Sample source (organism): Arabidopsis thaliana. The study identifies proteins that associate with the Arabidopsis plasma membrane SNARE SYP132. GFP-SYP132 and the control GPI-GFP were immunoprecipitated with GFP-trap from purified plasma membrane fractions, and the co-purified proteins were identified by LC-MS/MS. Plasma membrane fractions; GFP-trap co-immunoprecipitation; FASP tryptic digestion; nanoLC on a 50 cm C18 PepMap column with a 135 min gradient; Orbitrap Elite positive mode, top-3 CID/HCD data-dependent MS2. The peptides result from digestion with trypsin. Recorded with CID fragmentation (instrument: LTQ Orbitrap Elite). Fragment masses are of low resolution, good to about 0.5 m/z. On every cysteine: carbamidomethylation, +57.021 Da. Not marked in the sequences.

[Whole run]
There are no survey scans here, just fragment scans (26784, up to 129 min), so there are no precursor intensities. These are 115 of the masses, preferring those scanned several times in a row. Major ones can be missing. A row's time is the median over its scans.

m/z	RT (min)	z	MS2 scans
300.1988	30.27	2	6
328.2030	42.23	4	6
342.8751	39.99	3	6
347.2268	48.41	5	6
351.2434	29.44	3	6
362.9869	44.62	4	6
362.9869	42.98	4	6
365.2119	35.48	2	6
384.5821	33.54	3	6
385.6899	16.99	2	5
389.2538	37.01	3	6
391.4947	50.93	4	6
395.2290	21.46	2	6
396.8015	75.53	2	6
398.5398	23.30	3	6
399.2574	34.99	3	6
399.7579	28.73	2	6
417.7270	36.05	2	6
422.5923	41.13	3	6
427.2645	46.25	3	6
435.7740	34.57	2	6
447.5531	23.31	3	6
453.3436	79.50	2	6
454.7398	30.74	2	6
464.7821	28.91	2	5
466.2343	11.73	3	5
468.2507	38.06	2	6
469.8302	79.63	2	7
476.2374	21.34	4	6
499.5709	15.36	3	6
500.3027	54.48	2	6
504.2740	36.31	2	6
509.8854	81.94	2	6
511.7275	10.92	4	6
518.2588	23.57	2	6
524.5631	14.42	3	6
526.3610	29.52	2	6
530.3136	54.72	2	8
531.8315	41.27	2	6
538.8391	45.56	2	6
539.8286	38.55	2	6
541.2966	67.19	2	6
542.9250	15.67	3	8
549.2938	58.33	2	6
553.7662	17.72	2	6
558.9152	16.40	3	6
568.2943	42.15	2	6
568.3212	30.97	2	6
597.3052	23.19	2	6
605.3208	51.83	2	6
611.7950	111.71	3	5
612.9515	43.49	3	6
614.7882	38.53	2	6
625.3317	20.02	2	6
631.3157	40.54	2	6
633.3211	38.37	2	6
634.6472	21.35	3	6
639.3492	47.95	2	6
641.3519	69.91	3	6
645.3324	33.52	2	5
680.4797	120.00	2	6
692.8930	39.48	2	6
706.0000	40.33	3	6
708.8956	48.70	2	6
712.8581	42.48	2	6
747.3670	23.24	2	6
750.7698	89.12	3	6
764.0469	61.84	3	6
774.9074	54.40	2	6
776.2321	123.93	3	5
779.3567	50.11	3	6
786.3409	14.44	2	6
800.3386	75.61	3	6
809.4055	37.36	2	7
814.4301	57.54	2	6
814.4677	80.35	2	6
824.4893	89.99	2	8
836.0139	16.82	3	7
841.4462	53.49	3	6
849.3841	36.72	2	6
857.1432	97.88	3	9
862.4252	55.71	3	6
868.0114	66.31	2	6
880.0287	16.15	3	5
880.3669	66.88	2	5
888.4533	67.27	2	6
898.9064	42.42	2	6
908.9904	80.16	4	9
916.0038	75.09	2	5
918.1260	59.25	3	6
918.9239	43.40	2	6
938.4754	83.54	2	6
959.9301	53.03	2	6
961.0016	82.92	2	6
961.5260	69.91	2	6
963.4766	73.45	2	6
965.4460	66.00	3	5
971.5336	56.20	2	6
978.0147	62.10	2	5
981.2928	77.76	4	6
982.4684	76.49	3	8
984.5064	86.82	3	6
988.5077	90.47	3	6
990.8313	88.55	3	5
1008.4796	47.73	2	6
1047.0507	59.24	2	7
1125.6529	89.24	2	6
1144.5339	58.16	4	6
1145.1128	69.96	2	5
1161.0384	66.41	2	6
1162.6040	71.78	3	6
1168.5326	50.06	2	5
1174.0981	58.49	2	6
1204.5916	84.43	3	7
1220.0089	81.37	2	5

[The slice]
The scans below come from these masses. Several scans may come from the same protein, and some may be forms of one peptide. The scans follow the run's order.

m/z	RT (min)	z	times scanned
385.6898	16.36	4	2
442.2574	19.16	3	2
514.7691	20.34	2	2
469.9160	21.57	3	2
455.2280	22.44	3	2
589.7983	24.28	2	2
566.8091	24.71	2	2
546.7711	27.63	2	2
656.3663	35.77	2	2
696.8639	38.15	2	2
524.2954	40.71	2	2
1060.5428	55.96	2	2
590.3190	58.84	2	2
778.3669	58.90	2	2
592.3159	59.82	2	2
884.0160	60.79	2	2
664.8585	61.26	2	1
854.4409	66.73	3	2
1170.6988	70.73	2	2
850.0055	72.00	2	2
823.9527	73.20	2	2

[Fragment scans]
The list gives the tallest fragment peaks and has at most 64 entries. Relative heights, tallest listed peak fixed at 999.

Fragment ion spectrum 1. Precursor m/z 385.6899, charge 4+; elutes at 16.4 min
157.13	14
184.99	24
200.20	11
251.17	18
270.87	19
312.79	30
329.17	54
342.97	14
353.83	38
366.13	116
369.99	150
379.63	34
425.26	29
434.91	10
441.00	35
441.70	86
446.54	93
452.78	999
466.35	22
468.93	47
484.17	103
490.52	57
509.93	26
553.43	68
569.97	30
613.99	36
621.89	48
Suggested sequence: ALLHSSHM(+15.99)YHEAK (confidence 0.99)
From: Dihydrolipoyl dehydrogenase 1, mitochondrial (LPD1, Q9M5K3) (or a close relative)
Peak annotations: b2 (184.99), y3-H2O (329.17), b11+++ (441.70), y11+++ (452.78), y4 (484.17), y8++ (509.93), y9++ (553.43), y10++ (621.89)

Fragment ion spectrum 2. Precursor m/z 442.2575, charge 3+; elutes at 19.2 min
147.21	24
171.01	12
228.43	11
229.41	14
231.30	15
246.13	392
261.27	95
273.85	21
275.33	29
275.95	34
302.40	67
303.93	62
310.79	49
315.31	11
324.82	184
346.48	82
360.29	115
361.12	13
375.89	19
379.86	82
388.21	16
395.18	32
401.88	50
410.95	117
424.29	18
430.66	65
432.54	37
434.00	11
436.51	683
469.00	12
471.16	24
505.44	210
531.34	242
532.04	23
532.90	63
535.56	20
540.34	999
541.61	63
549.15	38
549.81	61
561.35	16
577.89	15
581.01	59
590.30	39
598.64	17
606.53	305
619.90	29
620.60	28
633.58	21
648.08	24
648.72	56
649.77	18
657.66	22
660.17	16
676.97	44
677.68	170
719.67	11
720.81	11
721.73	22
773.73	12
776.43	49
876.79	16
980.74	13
Suggested sequence: GKHIIVATGSDVK (confidence 0.99)
From: Dihydrolipoyl dehydrogenase 1, mitochondrial (LPD1, Q9M5K3) (or a close relative)
Peak annotations: y1 (147.21), y2 (246.13), b5++ (275.33), y6++ (303.93), b6++ (324.82), b7++ (360.29), y8-H2O++ (379.86), b8++ (410.95), y5 (505.44), b11-H2O++ or b5-H2O (531.34), b11++ (540.34), b12++ (590.30), y6 (606.53), b6 (648.72), b6 isotope (649.77), y7 (677.68), y8 (776.43)

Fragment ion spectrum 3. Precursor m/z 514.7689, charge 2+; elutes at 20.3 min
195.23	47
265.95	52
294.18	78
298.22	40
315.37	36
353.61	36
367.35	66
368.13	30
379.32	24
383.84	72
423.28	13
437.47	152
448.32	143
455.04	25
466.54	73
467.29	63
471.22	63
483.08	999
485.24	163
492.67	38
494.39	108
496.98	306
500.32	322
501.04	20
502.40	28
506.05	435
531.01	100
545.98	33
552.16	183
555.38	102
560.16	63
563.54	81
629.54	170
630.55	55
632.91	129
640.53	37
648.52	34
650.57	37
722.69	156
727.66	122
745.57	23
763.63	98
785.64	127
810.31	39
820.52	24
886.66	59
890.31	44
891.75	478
Suggested sequence: HGASIAIM(+15.99)GR (confidence 0.99)
From: Peroxisomal 2,4-dienoyl-CoA reductase [(3E)-enoyl-CoA-producing] (At3g12800, Q9LTV6)
Peak annotations: b2 (195.23), y3 (379.32), y9-H2O++ (437.47), b5-H2O (448.32), b5 (466.54), prec-H2O++ (506.05), y5 (563.54), b7 (650.57), y7-H2O (745.57), y7 (763.63), y9 (891.75)

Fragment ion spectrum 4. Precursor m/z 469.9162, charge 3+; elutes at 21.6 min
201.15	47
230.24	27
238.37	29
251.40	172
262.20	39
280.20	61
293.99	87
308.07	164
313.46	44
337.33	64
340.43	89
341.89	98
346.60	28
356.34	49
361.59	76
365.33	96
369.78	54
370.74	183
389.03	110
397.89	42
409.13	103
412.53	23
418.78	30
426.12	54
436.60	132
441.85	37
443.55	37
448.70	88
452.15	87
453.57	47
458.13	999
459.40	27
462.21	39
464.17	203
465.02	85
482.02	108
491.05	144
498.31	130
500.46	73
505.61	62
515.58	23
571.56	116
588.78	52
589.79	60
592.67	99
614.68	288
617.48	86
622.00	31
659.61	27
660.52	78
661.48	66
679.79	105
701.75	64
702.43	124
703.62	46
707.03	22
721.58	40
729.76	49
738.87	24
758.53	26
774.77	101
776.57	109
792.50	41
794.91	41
Suggested sequence: TKVVSVDSSSDGVK (confidence 0.85) / other (confidence 0.15)
From: Dihydrolipoyl dehydrogenase 1, mitochondrial (LPD1, Q9M5K3)
Peak annotations: b6++ (308.07), y7++ (340.43), b8++ (409.13), y10++ (491.05), y5 (505.61), b5 (515.58), y6 (592.67), b6 (614.68), y7 (679.79), b7 (729.76)

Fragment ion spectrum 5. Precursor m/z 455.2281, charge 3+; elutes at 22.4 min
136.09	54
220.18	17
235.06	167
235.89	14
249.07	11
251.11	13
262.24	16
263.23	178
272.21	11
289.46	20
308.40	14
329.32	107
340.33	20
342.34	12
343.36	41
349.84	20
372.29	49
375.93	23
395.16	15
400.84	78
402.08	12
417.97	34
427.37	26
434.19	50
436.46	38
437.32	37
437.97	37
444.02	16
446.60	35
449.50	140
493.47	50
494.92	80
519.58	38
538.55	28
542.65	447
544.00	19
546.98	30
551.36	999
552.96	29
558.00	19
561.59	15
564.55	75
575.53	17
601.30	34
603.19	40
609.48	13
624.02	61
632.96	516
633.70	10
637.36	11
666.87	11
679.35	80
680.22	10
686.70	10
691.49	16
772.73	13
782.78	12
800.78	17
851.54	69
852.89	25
Suggested sequence: VYLHTADAGM(+15.99)AAK (confidence 0.99)
From: Isoleucine--tRNA ligase, chloroplastic/mitochondrial (OVA2, Q8RXK8)
Peak annotations: Y immonium (136.09), a2 (235.06), b2 (263.23), y3 (289.46), y7++ (340.33), b6++ (343.36), y8++ (375.93), b7++ (400.84), prec-H2O+++ (449.50), y5 (493.47), y10++ (494.92), b10++ (538.55), y11-H2O++ (542.65), y11++ (551.36), y6 (564.55), y12++ (632.96), y7 (679.35), y7 isotope (680.22), y9 (851.54)

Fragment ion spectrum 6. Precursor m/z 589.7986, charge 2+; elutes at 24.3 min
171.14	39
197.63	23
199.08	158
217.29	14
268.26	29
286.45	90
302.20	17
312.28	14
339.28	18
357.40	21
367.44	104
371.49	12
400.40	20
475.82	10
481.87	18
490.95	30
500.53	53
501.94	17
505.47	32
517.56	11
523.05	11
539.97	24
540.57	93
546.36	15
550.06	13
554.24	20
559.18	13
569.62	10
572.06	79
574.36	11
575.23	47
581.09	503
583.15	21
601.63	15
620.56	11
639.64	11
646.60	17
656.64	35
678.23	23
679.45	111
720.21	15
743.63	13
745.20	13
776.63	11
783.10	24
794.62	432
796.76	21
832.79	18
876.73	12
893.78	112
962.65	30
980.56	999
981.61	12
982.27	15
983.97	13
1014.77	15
Relative to scan 4, the neutral mass is about 229.14 Da lighter. Recurring here: scan 4's y5, y7 and y10++. Shifted by that mass: scan 4's b5 to 286.45 (b3 here), b7 to 500.53 (b5 here).
Suggested sequence: VVSVDSSSDGVK (confidence 0.99)
From: Dihydrolipoyl dehydrogenase 1, mitochondrial (LPD1, Q9M5K3)
Peak annotations: b2 (199.08), b3-H2O (268.26), b3 (286.45), a4 (357.40), b4-H2O (367.44), y10++ (490.95), b5 (500.53), y5 (505.47), y11++ (540.57), prec-H2O++ (581.09), b7-H2O (656.64), y7 (679.45), y8 (794.62), y9 (893.78), y10-H2O (962.65), y10 (980.56), y10 isotope (981.61)

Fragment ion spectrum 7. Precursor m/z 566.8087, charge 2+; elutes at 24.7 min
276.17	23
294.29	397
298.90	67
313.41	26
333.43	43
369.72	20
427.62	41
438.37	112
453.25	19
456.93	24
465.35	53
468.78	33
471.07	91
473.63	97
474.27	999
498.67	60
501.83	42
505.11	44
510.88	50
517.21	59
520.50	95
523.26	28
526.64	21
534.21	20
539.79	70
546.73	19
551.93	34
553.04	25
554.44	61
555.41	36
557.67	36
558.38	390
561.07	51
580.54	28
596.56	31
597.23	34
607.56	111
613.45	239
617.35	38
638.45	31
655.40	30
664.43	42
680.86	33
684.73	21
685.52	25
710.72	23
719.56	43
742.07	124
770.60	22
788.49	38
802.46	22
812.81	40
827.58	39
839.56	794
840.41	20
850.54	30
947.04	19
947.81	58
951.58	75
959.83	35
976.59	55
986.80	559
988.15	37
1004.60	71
Suggested sequence: RQQLSPEFK (confidence 0.90)
From: Glutathione S-transferase T1 (GSTT1, Q9ZRT5) (or a close relative)
Peak annotations: y2 (294.29), y4 (520.50), y5 (607.56), b5 (613.45), b7 (839.56), b7 isotope (840.41), y8 (976.59), b8 (986.80)

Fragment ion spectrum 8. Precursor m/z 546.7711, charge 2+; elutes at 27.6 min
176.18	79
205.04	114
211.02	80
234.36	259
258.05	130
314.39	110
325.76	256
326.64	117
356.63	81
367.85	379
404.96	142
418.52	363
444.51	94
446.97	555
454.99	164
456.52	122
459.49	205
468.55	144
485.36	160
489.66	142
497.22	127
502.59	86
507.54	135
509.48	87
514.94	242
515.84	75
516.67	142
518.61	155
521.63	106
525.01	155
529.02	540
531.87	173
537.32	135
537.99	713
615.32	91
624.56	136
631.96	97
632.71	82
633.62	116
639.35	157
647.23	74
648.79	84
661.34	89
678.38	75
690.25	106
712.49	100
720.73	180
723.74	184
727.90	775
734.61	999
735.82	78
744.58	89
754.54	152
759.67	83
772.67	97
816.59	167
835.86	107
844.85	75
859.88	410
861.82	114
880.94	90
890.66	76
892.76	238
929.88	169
Suggested sequence: SGLTPCKDSK (confidence 0.90)
From: Photosystem I reaction center subunit III, chloroplastic (PSAF, Q9SHE8)
Peak annotations: y2 (234.36), y6++ (367.85), y7++ (418.52), b5 (456.52), y4-H2O (459.49), prec-H2O++ (537.99), y6 (734.61), b7 (744.58)

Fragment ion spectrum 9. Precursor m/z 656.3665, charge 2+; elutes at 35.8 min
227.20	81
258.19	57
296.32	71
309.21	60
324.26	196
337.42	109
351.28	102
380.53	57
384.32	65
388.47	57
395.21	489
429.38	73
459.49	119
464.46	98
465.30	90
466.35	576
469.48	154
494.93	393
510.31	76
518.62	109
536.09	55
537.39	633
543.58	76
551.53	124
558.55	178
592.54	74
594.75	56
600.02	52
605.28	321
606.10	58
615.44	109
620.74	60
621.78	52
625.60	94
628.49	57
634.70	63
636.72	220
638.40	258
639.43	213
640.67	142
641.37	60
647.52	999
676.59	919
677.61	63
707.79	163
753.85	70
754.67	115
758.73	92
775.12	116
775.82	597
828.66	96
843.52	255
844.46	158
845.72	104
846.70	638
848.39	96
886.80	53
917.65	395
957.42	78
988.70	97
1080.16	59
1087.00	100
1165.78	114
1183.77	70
Suggested sequence: (-17.03)-QVIAAAVASNKEK (confidence 0.99)
From: OVARIAN TUMOR DOMAIN-containing deubiquitinating enzyme 2 (OTU2, Q9LPT6)
Peak annotations: y2-H2O (258.19), a3 (296.32), b3 (324.26), y7++ (388.47), b4 (395.21), y9++ (459.49), b5 (466.35), y10++ (494.93), y4 (518.62), b6 (537.39), y11++ (551.53), y5 (605.28), y5 isotope (606.10), b7 (636.72), prec-H2O++ (647.52), y6 (676.59), y6 isotope (677.61), b8 (707.79), y7 (775.82), y8-H2O (828.66), y8 (846.70), y9 (917.65), y10 (988.70), b12 (1165.78), y12-NH3 (1183.77)

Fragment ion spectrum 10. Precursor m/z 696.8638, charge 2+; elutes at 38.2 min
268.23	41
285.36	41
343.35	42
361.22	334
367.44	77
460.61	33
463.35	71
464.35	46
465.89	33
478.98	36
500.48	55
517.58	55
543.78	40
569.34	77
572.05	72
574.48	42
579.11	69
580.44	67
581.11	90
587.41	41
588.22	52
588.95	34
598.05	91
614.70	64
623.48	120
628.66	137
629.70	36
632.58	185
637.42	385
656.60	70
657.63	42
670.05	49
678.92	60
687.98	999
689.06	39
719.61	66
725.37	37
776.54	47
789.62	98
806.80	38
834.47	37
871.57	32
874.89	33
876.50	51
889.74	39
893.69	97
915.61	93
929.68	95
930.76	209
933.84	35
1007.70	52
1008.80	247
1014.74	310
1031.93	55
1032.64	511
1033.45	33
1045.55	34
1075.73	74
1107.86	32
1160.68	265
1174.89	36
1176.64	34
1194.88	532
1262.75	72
Compared with scan 6, this peptide measures about 214.13 Da heavier. Moved by the same mass: that scan's y5 to 719.61 (y7 here), y7 to 893.69 (y9 here), y8 to 1008.80 (y10 here), y9 to 1107.86 (y11 here), y10 to 1194.88 (y12 here).
Suggested sequence: VVSVDSSSDGVKLT (confidence 0.99)
From: Dihydrolipoyl dehydrogenase 1, mitochondrial (LPD1, Q9M5K3)
Peak annotations: b3-H2O (268.23), y3-H2O (343.35), y3 (361.22), b4-H2O (367.44), y4 (460.61), y5 (517.58), b6-H2O (569.34), b12++ (581.11), b6 (587.41), y12++ (598.05), b13-H2O++ (628.66), y6 (632.58), b13++ (637.42), b7-H2O (656.60), prec-H2O++ (687.98), y7 (719.61), y8-NH3 (789.62), y9 (893.69), b10-H2O (915.61), y10 (1008.80), b11-H2O (1014.74), b11 (1032.64), b11 isotope (1033.45), y11 (1107.86), b12 (1160.68), y12 (1194.88)

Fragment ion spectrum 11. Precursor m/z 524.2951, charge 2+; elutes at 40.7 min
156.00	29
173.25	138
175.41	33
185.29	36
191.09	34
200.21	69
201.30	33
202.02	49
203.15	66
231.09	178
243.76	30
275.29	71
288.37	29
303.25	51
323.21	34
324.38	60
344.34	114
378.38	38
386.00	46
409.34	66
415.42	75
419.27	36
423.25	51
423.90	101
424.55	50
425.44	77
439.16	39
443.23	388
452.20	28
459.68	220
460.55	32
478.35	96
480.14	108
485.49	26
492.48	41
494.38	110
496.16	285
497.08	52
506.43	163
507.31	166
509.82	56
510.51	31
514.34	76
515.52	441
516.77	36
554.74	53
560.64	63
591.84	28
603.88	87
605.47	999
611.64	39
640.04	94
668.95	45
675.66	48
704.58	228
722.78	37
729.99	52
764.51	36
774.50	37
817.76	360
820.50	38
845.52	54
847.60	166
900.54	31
Suggested sequence: TELVPAYVR (confidence 0.80) / other (confidence 0.20)
From: Serine/threonine-protein phosphatase 2A 65 kDa regulatory subunit A beta isoform (PP2AA2, Q38950), if the peptide is right
Peak annotations: y1 (175.41), a2 (203.15), b2 (231.09), b3 (344.34), b4-H2O (425.44), b4 (443.23), prec-H2O++ (515.52), y5 (605.47), b6 (611.64), y6 (704.58), b7 (774.50), y7 (817.76)

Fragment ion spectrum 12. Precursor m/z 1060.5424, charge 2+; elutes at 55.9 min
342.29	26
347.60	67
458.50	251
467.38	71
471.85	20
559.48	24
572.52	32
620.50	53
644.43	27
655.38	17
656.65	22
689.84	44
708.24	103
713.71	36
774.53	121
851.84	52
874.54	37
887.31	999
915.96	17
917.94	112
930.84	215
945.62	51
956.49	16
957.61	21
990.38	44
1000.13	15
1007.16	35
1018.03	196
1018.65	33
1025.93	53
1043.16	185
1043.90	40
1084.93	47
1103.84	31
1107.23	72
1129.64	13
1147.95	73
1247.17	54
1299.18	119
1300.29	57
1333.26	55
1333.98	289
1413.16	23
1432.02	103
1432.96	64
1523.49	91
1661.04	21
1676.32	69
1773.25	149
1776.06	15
Suggested sequence: FISPNEVSVETIDGGN(+0.98)TIVK (confidence 0.90)
From: Dihydrolipoyl dehydrogenase 1, mitochondrial (LPD1, Q9M5K3)
Peak annotations: b5 (559.48), y7 (689.84), y14-H2O++ (708.24), b8 (874.54), y17++ (887.31), y9 (917.94), y18++ (930.84), a9 (945.62), y10 (1018.65), b10-H2O (1084.93), y11 (1147.95), y13 (1333.98), b13 (1432.02), b16 (1661.04), y16 (1676.32), y17 (1773.25)

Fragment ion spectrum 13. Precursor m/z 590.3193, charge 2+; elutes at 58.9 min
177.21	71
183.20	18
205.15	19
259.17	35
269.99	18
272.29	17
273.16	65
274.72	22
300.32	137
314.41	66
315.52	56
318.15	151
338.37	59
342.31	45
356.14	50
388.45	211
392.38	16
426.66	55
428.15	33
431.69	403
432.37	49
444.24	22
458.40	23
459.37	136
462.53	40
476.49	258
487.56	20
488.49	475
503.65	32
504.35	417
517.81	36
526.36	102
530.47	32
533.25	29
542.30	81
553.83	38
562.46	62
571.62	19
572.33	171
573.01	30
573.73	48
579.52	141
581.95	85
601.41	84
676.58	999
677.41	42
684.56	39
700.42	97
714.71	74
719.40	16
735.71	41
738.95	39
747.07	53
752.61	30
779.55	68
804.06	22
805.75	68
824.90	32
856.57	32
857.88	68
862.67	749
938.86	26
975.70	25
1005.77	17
Suggested sequence: GFIWPVAAYR (confidence 0.99)
From: Photosystem I reaction center subunit III, chloroplastic (PSAF, Q9SHE8)
Peak annotations: a2 (177.21), b2 (205.15), b3-H2O (300.32), b3 (318.15), y2 (338.37), y7++ (431.69), a4 (476.49), y8++ (488.49), b4 (504.35), y5 (579.52), b5 (601.41), y6 (676.58), y6 isotope (677.41), b6 (700.42), y7 (862.67), y8 (975.70)

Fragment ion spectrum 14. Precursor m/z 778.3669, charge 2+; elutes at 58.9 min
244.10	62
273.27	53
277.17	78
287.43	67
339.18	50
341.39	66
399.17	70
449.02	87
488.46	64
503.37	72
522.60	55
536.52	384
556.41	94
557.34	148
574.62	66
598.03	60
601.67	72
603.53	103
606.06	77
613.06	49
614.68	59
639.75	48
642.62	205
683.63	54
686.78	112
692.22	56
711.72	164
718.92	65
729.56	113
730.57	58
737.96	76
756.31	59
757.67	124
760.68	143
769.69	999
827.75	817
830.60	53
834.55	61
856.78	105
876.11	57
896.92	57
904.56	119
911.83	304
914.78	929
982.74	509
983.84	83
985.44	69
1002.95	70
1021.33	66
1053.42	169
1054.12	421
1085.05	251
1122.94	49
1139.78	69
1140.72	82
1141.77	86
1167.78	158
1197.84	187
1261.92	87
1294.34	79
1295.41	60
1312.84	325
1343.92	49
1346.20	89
Suggested sequence: NEDGSAAEFVFELK (confidence 0.99)
From: Isoleucine--tRNA ligase, chloroplastic/mitochondrial (OVA2, Q8RXK8)
Peak annotations: b3-H2O (341.39), b4-NH3 (399.17), b5 (503.37), y4 (536.52), b6-H2O (556.41), b6-NH3 (557.34), prec-H2O++ (769.69), b9-NH3 (904.56), y7 (911.83), y8 (982.74), y8 isotope (983.84), a11 (1139.78), y10 (1140.72), b11 (1167.78), y11 (1197.84), y12 (1312.84)

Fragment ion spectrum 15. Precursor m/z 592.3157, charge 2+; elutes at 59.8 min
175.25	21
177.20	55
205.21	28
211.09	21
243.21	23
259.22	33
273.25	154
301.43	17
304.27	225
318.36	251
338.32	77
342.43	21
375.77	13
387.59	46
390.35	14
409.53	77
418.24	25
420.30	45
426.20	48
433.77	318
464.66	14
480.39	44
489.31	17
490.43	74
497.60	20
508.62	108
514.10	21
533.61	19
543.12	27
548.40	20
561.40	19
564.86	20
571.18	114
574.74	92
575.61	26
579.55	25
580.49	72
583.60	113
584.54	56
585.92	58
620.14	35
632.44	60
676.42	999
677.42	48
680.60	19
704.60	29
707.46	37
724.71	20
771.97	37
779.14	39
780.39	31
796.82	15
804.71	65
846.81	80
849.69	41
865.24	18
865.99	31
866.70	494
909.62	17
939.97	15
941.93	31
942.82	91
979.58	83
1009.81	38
Relative to scan 13, this peptide measures about 3.99 Da heavier. Shared peaks include that scan's b2, b3, y2, y5 and y6. Shifted by that mass, divided by the ion's charge: scan 13's b4 to 508.62, b6 to 704.60, y7 to 866.70, y7++ to 433.77, y8 to 979.58.
Suggested sequence: GFIW(+3.99)PVAAYR (confidence 0.90)
From: Photosystem I reaction center subunit III, chloroplastic (PSAF, Q9SHE8)
Peak annotations: y1 (175.25), a2 (177.20), b2 (205.21), b3 (318.36), y2 (338.32), y3 (409.53), y7++ (433.77), b4 (508.62), y5 (579.55), prec-H2O++ (583.60), y6 (676.42), y6 isotope (677.42), b6 (704.60), b8 (846.81), y7-NH3 (849.69), y7 (866.70), y8 (979.58), b9 (1009.81)

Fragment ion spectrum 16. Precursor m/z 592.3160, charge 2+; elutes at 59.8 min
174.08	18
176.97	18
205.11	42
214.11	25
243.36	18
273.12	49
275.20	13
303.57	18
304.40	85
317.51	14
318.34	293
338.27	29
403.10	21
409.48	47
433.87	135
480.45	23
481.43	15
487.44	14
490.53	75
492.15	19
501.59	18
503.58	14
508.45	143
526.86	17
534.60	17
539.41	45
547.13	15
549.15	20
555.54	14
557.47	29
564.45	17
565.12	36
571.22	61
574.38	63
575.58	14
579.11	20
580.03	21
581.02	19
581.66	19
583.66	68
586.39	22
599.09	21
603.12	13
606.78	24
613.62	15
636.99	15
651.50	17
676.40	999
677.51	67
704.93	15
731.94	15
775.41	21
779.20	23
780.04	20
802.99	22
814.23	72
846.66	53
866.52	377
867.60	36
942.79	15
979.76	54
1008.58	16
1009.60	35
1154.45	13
The same precursor as scan 15 and at about the same time. Recurring here: scan 15's b8, b9, y2, y3, y6, y7, y7++ and y8.
Suggested sequence: GFIW(+3.99)PVAAYR (confidence 0.90)
From: Photosystem I reaction center subunit III, chloroplastic (PSAF, Q9SHE8)
Peak annotations: b2 (205.11), b3 (318.34), y2 (338.27), y3 (409.48), y7++ (433.87), b4 (508.45), prec-H2O++ (583.66), y6 (676.40), y6 isotope (677.51), b7 (775.41), b8 (846.66), y7 (866.52), y7 isotope (867.60), y8 (979.76), b9 (1009.60)

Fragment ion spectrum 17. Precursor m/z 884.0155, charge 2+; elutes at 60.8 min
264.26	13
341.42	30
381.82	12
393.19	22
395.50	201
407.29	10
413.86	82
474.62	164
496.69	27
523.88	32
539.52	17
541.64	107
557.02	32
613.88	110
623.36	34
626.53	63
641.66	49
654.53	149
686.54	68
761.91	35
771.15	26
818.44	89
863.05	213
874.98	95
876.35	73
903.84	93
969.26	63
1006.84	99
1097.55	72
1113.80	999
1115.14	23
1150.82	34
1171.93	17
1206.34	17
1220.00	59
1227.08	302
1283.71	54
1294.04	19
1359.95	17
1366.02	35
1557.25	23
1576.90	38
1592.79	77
Suggested sequence: VLQSLIPIVDQSVVEK (confidence 0.90)
From: Serine/threonine-protein phosphatase 2A 65 kDa regulatory subunit A beta isoform (PP2AA2, Q38950)
Peak annotations: b3 (341.42), y4 (474.62), b5 (541.64), y11++ (613.88), a6 (626.53), b6 (654.53), prec-H2O++ (874.98), y8 (903.84), y10 (1113.80), y11 (1227.08), b12 (1294.04)

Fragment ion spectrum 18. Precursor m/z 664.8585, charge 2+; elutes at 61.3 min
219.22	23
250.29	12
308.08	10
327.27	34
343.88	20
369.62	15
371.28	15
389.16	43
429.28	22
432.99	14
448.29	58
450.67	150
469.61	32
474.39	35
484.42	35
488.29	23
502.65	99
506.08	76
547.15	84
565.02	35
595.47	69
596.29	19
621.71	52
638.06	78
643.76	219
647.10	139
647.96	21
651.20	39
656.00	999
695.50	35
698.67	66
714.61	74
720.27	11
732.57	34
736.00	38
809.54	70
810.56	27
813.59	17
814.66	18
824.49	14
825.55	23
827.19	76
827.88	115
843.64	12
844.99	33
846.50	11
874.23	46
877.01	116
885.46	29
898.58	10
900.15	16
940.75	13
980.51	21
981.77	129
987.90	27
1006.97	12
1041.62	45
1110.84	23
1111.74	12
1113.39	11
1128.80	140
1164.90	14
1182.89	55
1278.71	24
Suggested sequence: SLSTLETFW(+3.99)LK (confidence 0.85) / other (confidence 0.15)
From: Glutathione S-transferase T1 (GSTT1, Q9ZRT5) (or a close relative)
Peak annotations: y3 (450.67), b5-H2O (484.42), b5 (502.65), y9++ (565.02), y10++ (621.71), prec-H2O++ (656.00), y5 (698.67), b7-H2O (714.61), b7 (732.57), y6-H2O (809.54), y6 (827.88), y9-H2O (1110.84), y9 (1128.80), b10 (1182.89)

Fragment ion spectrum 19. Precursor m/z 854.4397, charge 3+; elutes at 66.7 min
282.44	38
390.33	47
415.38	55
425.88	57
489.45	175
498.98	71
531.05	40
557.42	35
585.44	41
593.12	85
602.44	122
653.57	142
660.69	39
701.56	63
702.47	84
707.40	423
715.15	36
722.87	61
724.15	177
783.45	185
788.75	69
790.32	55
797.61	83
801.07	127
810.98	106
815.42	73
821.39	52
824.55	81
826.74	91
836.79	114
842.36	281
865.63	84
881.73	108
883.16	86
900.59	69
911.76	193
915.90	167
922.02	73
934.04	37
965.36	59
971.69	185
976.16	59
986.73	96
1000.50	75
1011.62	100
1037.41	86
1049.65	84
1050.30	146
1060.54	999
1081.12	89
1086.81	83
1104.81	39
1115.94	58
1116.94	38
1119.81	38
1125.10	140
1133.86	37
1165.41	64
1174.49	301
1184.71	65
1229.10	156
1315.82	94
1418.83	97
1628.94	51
Suggested sequence: LTVEPAEGGEQSILEADVVLVSAGR and a sodium ion in place of a proton (+21.982 Da), position not fixed by the fragments (confidence 0.90)
From: Dihydrolipoyl dehydrogenase 1, mitochondrial (LPD1, Q9M5K3)
Peak annotations: y4 (390.33), a4 (415.38), y5 (489.45), y6-NH3 (585.44), y6 (602.44), y7 (701.56), b14++ (724.15), b15++ (788.75), b8 (797.61), b17++ (881.73), y17++ (883.16), y18++ (911.76), y9 (915.90), b18-H2O++ (922.02), b19-H2O++ (971.69), y19++ (976.16), y10 (986.73), y20++ (1011.62), b20++ (1037.41), b21++ (1086.81), b11 (1133.86), y23-H2O++ (1165.41), y23++ (1174.49), b13-H2O (1315.82), b16-H2O (1628.94)

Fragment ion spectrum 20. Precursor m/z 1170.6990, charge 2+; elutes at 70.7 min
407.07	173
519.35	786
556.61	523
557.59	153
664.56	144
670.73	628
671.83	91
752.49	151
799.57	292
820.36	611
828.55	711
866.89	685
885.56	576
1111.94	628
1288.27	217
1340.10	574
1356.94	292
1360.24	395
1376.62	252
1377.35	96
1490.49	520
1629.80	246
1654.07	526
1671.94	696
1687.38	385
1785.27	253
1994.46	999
Suggested sequence: LIDVDVPVIGGHAGITILPLLSK (confidence 0.90)
From: Malate dehydrogenase, chloroplastic (At3g47520, Q9SN86)
Peak annotations: b5 (556.61), y6 (670.73), y6 isotope (671.83), b7 (752.49), y18 (1785.27), b20 (1994.46)

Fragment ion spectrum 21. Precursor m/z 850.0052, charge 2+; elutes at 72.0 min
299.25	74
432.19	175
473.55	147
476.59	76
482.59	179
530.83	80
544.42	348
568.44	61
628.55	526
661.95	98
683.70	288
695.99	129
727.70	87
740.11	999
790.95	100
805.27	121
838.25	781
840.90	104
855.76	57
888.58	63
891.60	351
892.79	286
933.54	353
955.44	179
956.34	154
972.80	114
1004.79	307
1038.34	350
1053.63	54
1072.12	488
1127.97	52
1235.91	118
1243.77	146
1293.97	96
Suggested sequence: LFVIVATDLVPALEAK (confidence 0.90)
From: Isoleucine--tRNA ligase, chloroplastic/mitochondrial (OVA2, Q8RXK8)
Peak annotations: b4 (473.55), y6 (628.55), y7 (727.70), y8 (840.90), b9 (972.80), b10-H2O (1053.63), b10 (1072.12), y11 (1127.97)

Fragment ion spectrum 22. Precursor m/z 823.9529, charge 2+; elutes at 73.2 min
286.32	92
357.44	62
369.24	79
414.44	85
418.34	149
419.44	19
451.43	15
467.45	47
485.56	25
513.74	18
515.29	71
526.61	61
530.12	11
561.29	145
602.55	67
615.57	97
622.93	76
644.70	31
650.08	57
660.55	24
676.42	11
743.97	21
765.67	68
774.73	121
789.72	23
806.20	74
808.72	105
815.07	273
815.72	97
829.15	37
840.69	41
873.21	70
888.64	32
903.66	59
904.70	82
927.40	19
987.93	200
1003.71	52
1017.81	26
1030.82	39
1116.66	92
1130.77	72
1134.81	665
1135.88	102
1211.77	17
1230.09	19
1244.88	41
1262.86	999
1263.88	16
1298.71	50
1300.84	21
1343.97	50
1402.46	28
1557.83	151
Suggested sequence: VN(+0.98)GIQFDEVLISLAK (confidence 0.90)
From: Glutathione S-transferase T1 (GSTT1, Q9ZRT5)
Peak annotations: a4 (357.44), y4 (418.34), y4 isotope (419.44), y6 (644.70), b6 (660.55), y14-H2O++ (765.67), y14++ (774.73), prec-H2O++ (815.07), b8 (904.70), y9 (987.93), b9 (1003.71), b10 (1116.66), y10 (1134.81), y10 isotope (1135.88), b11-H2O (1211.77), y11-H2O (1244.88), y11 (1262.86), y11 isotope (1263.88), b12-H2O (1298.71)

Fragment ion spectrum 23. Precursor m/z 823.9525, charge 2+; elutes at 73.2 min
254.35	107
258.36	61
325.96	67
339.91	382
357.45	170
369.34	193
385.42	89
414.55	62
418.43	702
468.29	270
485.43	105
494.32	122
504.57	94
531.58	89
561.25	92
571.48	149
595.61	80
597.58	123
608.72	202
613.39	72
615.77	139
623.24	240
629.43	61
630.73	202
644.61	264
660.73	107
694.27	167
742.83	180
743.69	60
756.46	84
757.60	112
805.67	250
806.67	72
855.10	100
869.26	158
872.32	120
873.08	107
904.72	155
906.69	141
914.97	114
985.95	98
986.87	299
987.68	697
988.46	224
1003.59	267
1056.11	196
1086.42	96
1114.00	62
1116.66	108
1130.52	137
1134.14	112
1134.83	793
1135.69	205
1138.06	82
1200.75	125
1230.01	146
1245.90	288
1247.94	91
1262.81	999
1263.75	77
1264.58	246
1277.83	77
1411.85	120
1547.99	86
Same precursor as scan 22 and at about the same time. Shared peaks include scan 22's b9, b10, y4, y6, y9, y10 and y11.
Suggested sequence: VN(+0.98)GIQFDEVLISLAK (confidence 0.95)
From: Glutathione S-transferase T1 (GSTT1, Q9ZRT5)
Peak annotations: b3-H2O (254.35), a4 (357.45), b4 (385.42), y4 (418.43), a5 (485.43), y5 (531.58), y6 (644.61), y9 (987.68), b9 (1003.59), b10 (1116.66), y10 (1134.83), y10 isotope (1135.69), y11 (1262.81), y11 isotope (1263.75), b13-H2O (1411.85), y14 (1547.99)

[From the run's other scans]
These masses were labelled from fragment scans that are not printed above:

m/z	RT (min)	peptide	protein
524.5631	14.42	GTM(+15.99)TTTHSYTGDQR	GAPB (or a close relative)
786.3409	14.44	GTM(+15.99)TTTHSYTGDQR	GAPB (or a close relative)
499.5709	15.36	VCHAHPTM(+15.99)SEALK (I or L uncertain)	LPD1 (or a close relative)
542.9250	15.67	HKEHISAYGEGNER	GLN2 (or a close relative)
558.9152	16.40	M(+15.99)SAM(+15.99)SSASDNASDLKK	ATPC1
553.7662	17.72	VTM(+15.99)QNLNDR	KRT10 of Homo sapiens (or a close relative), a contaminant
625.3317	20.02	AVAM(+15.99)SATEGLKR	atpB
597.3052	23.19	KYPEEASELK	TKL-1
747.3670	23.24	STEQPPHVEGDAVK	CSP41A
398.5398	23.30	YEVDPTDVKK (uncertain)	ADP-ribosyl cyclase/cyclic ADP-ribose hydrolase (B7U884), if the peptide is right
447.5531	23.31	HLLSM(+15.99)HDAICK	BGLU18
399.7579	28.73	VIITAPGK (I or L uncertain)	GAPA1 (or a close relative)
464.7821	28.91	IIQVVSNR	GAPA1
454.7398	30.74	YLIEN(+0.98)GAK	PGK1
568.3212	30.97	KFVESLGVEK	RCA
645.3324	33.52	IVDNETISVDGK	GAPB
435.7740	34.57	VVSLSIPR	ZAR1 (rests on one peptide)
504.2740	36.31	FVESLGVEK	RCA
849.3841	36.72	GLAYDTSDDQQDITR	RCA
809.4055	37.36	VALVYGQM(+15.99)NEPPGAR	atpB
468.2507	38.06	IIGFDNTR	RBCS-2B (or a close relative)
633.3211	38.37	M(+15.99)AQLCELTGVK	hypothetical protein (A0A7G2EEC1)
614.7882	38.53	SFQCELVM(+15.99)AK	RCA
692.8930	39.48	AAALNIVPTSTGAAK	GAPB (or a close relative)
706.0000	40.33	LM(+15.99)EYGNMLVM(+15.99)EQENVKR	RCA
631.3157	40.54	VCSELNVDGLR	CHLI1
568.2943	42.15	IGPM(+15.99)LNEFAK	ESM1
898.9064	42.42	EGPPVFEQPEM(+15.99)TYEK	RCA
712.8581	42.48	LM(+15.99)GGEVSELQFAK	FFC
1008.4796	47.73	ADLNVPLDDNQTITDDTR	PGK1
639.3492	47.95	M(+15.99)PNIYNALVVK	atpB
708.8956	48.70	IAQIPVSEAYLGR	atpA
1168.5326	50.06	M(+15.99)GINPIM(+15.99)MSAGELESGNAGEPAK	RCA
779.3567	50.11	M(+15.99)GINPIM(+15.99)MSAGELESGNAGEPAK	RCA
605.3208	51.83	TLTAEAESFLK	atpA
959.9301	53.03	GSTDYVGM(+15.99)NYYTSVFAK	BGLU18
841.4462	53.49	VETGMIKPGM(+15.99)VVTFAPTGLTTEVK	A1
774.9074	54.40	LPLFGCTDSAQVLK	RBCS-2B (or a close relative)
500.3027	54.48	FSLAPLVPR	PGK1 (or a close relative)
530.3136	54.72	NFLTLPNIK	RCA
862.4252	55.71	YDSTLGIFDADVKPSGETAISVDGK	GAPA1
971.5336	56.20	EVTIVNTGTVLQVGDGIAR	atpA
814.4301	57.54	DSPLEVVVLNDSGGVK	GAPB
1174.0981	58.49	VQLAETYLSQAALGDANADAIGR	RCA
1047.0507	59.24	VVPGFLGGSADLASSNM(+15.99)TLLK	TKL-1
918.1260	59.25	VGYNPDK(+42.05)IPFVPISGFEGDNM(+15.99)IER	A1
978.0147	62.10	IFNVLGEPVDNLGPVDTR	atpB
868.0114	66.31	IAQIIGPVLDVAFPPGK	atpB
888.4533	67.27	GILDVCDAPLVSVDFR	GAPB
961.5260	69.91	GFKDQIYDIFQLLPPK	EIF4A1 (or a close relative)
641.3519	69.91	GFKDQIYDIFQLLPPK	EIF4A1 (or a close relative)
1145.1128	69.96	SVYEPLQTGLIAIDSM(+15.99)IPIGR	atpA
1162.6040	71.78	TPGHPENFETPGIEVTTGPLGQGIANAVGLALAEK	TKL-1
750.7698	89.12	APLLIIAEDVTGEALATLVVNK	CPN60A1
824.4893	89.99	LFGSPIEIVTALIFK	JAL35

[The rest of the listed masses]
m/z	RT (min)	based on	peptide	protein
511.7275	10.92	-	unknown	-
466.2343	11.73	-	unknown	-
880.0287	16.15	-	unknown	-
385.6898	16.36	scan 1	ALLHSSHM(+15.99)YHEAK	LPD1 (or a close relative)
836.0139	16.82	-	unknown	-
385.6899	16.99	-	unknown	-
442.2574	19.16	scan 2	GKHIIVATGSDVK	LPD1 (or a close relative)
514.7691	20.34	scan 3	HGASIAIM(+15.99)GR	At3g12800
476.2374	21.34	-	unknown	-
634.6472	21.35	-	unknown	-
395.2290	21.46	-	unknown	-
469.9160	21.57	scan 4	TKVVSVDSSSDGVK	LPD1
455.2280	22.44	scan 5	VYLHTADAGM(+15.99)AAK	OVA2
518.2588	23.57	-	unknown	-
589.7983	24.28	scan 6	VVSVDSSSDGVK	LPD1
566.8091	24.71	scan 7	RQQLSPEFK	GSTT1 (or a close relative)
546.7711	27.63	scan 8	SGLTPCKDSK	PSAF
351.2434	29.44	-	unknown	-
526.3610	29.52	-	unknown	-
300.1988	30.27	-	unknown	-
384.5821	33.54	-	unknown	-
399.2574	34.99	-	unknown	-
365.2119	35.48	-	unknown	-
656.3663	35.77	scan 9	(-17.03)-QVIAAAVASNKEK	OTU2
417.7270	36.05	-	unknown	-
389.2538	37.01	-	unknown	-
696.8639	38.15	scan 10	VVSVDSSSDGVKLT	LPD1
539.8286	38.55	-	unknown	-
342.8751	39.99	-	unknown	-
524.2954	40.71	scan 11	TELVPAYVR (uncertain)	PP2AA2, if the peptide is right
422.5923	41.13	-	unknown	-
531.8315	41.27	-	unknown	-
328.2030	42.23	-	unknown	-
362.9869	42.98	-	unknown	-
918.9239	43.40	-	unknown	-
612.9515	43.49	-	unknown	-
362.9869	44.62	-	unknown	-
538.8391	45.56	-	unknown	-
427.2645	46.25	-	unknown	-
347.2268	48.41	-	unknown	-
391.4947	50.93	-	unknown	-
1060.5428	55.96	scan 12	FISPNEVSVETIDGGN(+0.98)TIVK	LPD1
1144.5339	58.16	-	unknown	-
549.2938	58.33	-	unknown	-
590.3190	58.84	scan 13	GFIWPVAAYR	PSAF
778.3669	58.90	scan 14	NEDGSAAEFVFELK	OVA2
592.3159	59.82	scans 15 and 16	GFIW(+3.99)PVAAYR	PSAF
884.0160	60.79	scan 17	VLQSLIPIVDQSVVEK	PP2AA2
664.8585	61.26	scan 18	SLSTLETFW(+3.99)LK	GSTT1 (or a close relative)
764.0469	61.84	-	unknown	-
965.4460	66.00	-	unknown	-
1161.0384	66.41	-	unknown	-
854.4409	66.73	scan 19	LTVEPAEGGEQSILEADVVLVSAGR and a sodium ion in place of a proton (+21.982 Da), position not fixed by the fragments	LPD1
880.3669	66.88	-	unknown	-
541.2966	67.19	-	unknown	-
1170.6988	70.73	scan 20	LIDVDVPVIGGHAGITILPLLSK	At3g47520
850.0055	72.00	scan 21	LFVIVATDLVPALEAK	OVA2
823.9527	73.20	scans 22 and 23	VN(+0.98)GIQFDEVLISLAK	GSTT1
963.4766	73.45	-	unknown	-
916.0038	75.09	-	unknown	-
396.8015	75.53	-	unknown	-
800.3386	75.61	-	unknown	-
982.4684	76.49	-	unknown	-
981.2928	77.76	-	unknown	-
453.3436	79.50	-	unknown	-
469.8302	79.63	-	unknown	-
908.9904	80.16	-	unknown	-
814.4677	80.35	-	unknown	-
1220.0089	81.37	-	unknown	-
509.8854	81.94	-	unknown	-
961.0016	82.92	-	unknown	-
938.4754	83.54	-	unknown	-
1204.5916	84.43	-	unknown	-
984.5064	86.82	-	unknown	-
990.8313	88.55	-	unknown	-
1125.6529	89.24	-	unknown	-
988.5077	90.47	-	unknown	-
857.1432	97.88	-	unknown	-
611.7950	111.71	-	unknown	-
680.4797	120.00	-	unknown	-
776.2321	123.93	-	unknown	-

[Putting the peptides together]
- Scans 1, 2, 4, 6, 10, 12 and 19: 7 peptides of Dihydrolipoyl dehydrogenase 1, mitochondrial (LPD1, Q9M5K3). These scans cover residues 92-104, 157-189 and 276-314 of its 507 residues. 2 of the peptides could also come from a close relative.
- Scans 5, 14 and 21: 3 peptides of Isoleucine--tRNA ligase, chloroplastic/mitochondrial (OVA2, Q8RXK8). These scans cover residues 390-405, 913-926 and 976-988 of its 1093 residues.
- Scans 7, 18, 22 and 23: 3 peptides of Glutathione S-transferase T1 (GSTT1, Q9ZRT5). These scans cover residues 24-47 and 144-154 of its 245 residues. 2 of the peptides could also come from a close relative.
- Scans 8, 13, 15 and 16: 2 peptides of Photosystem I reaction center subunit III, chloroplastic (PSAF, Q9SHE8). These scans cover residues 70-79 and 200-209 of its 221 residues.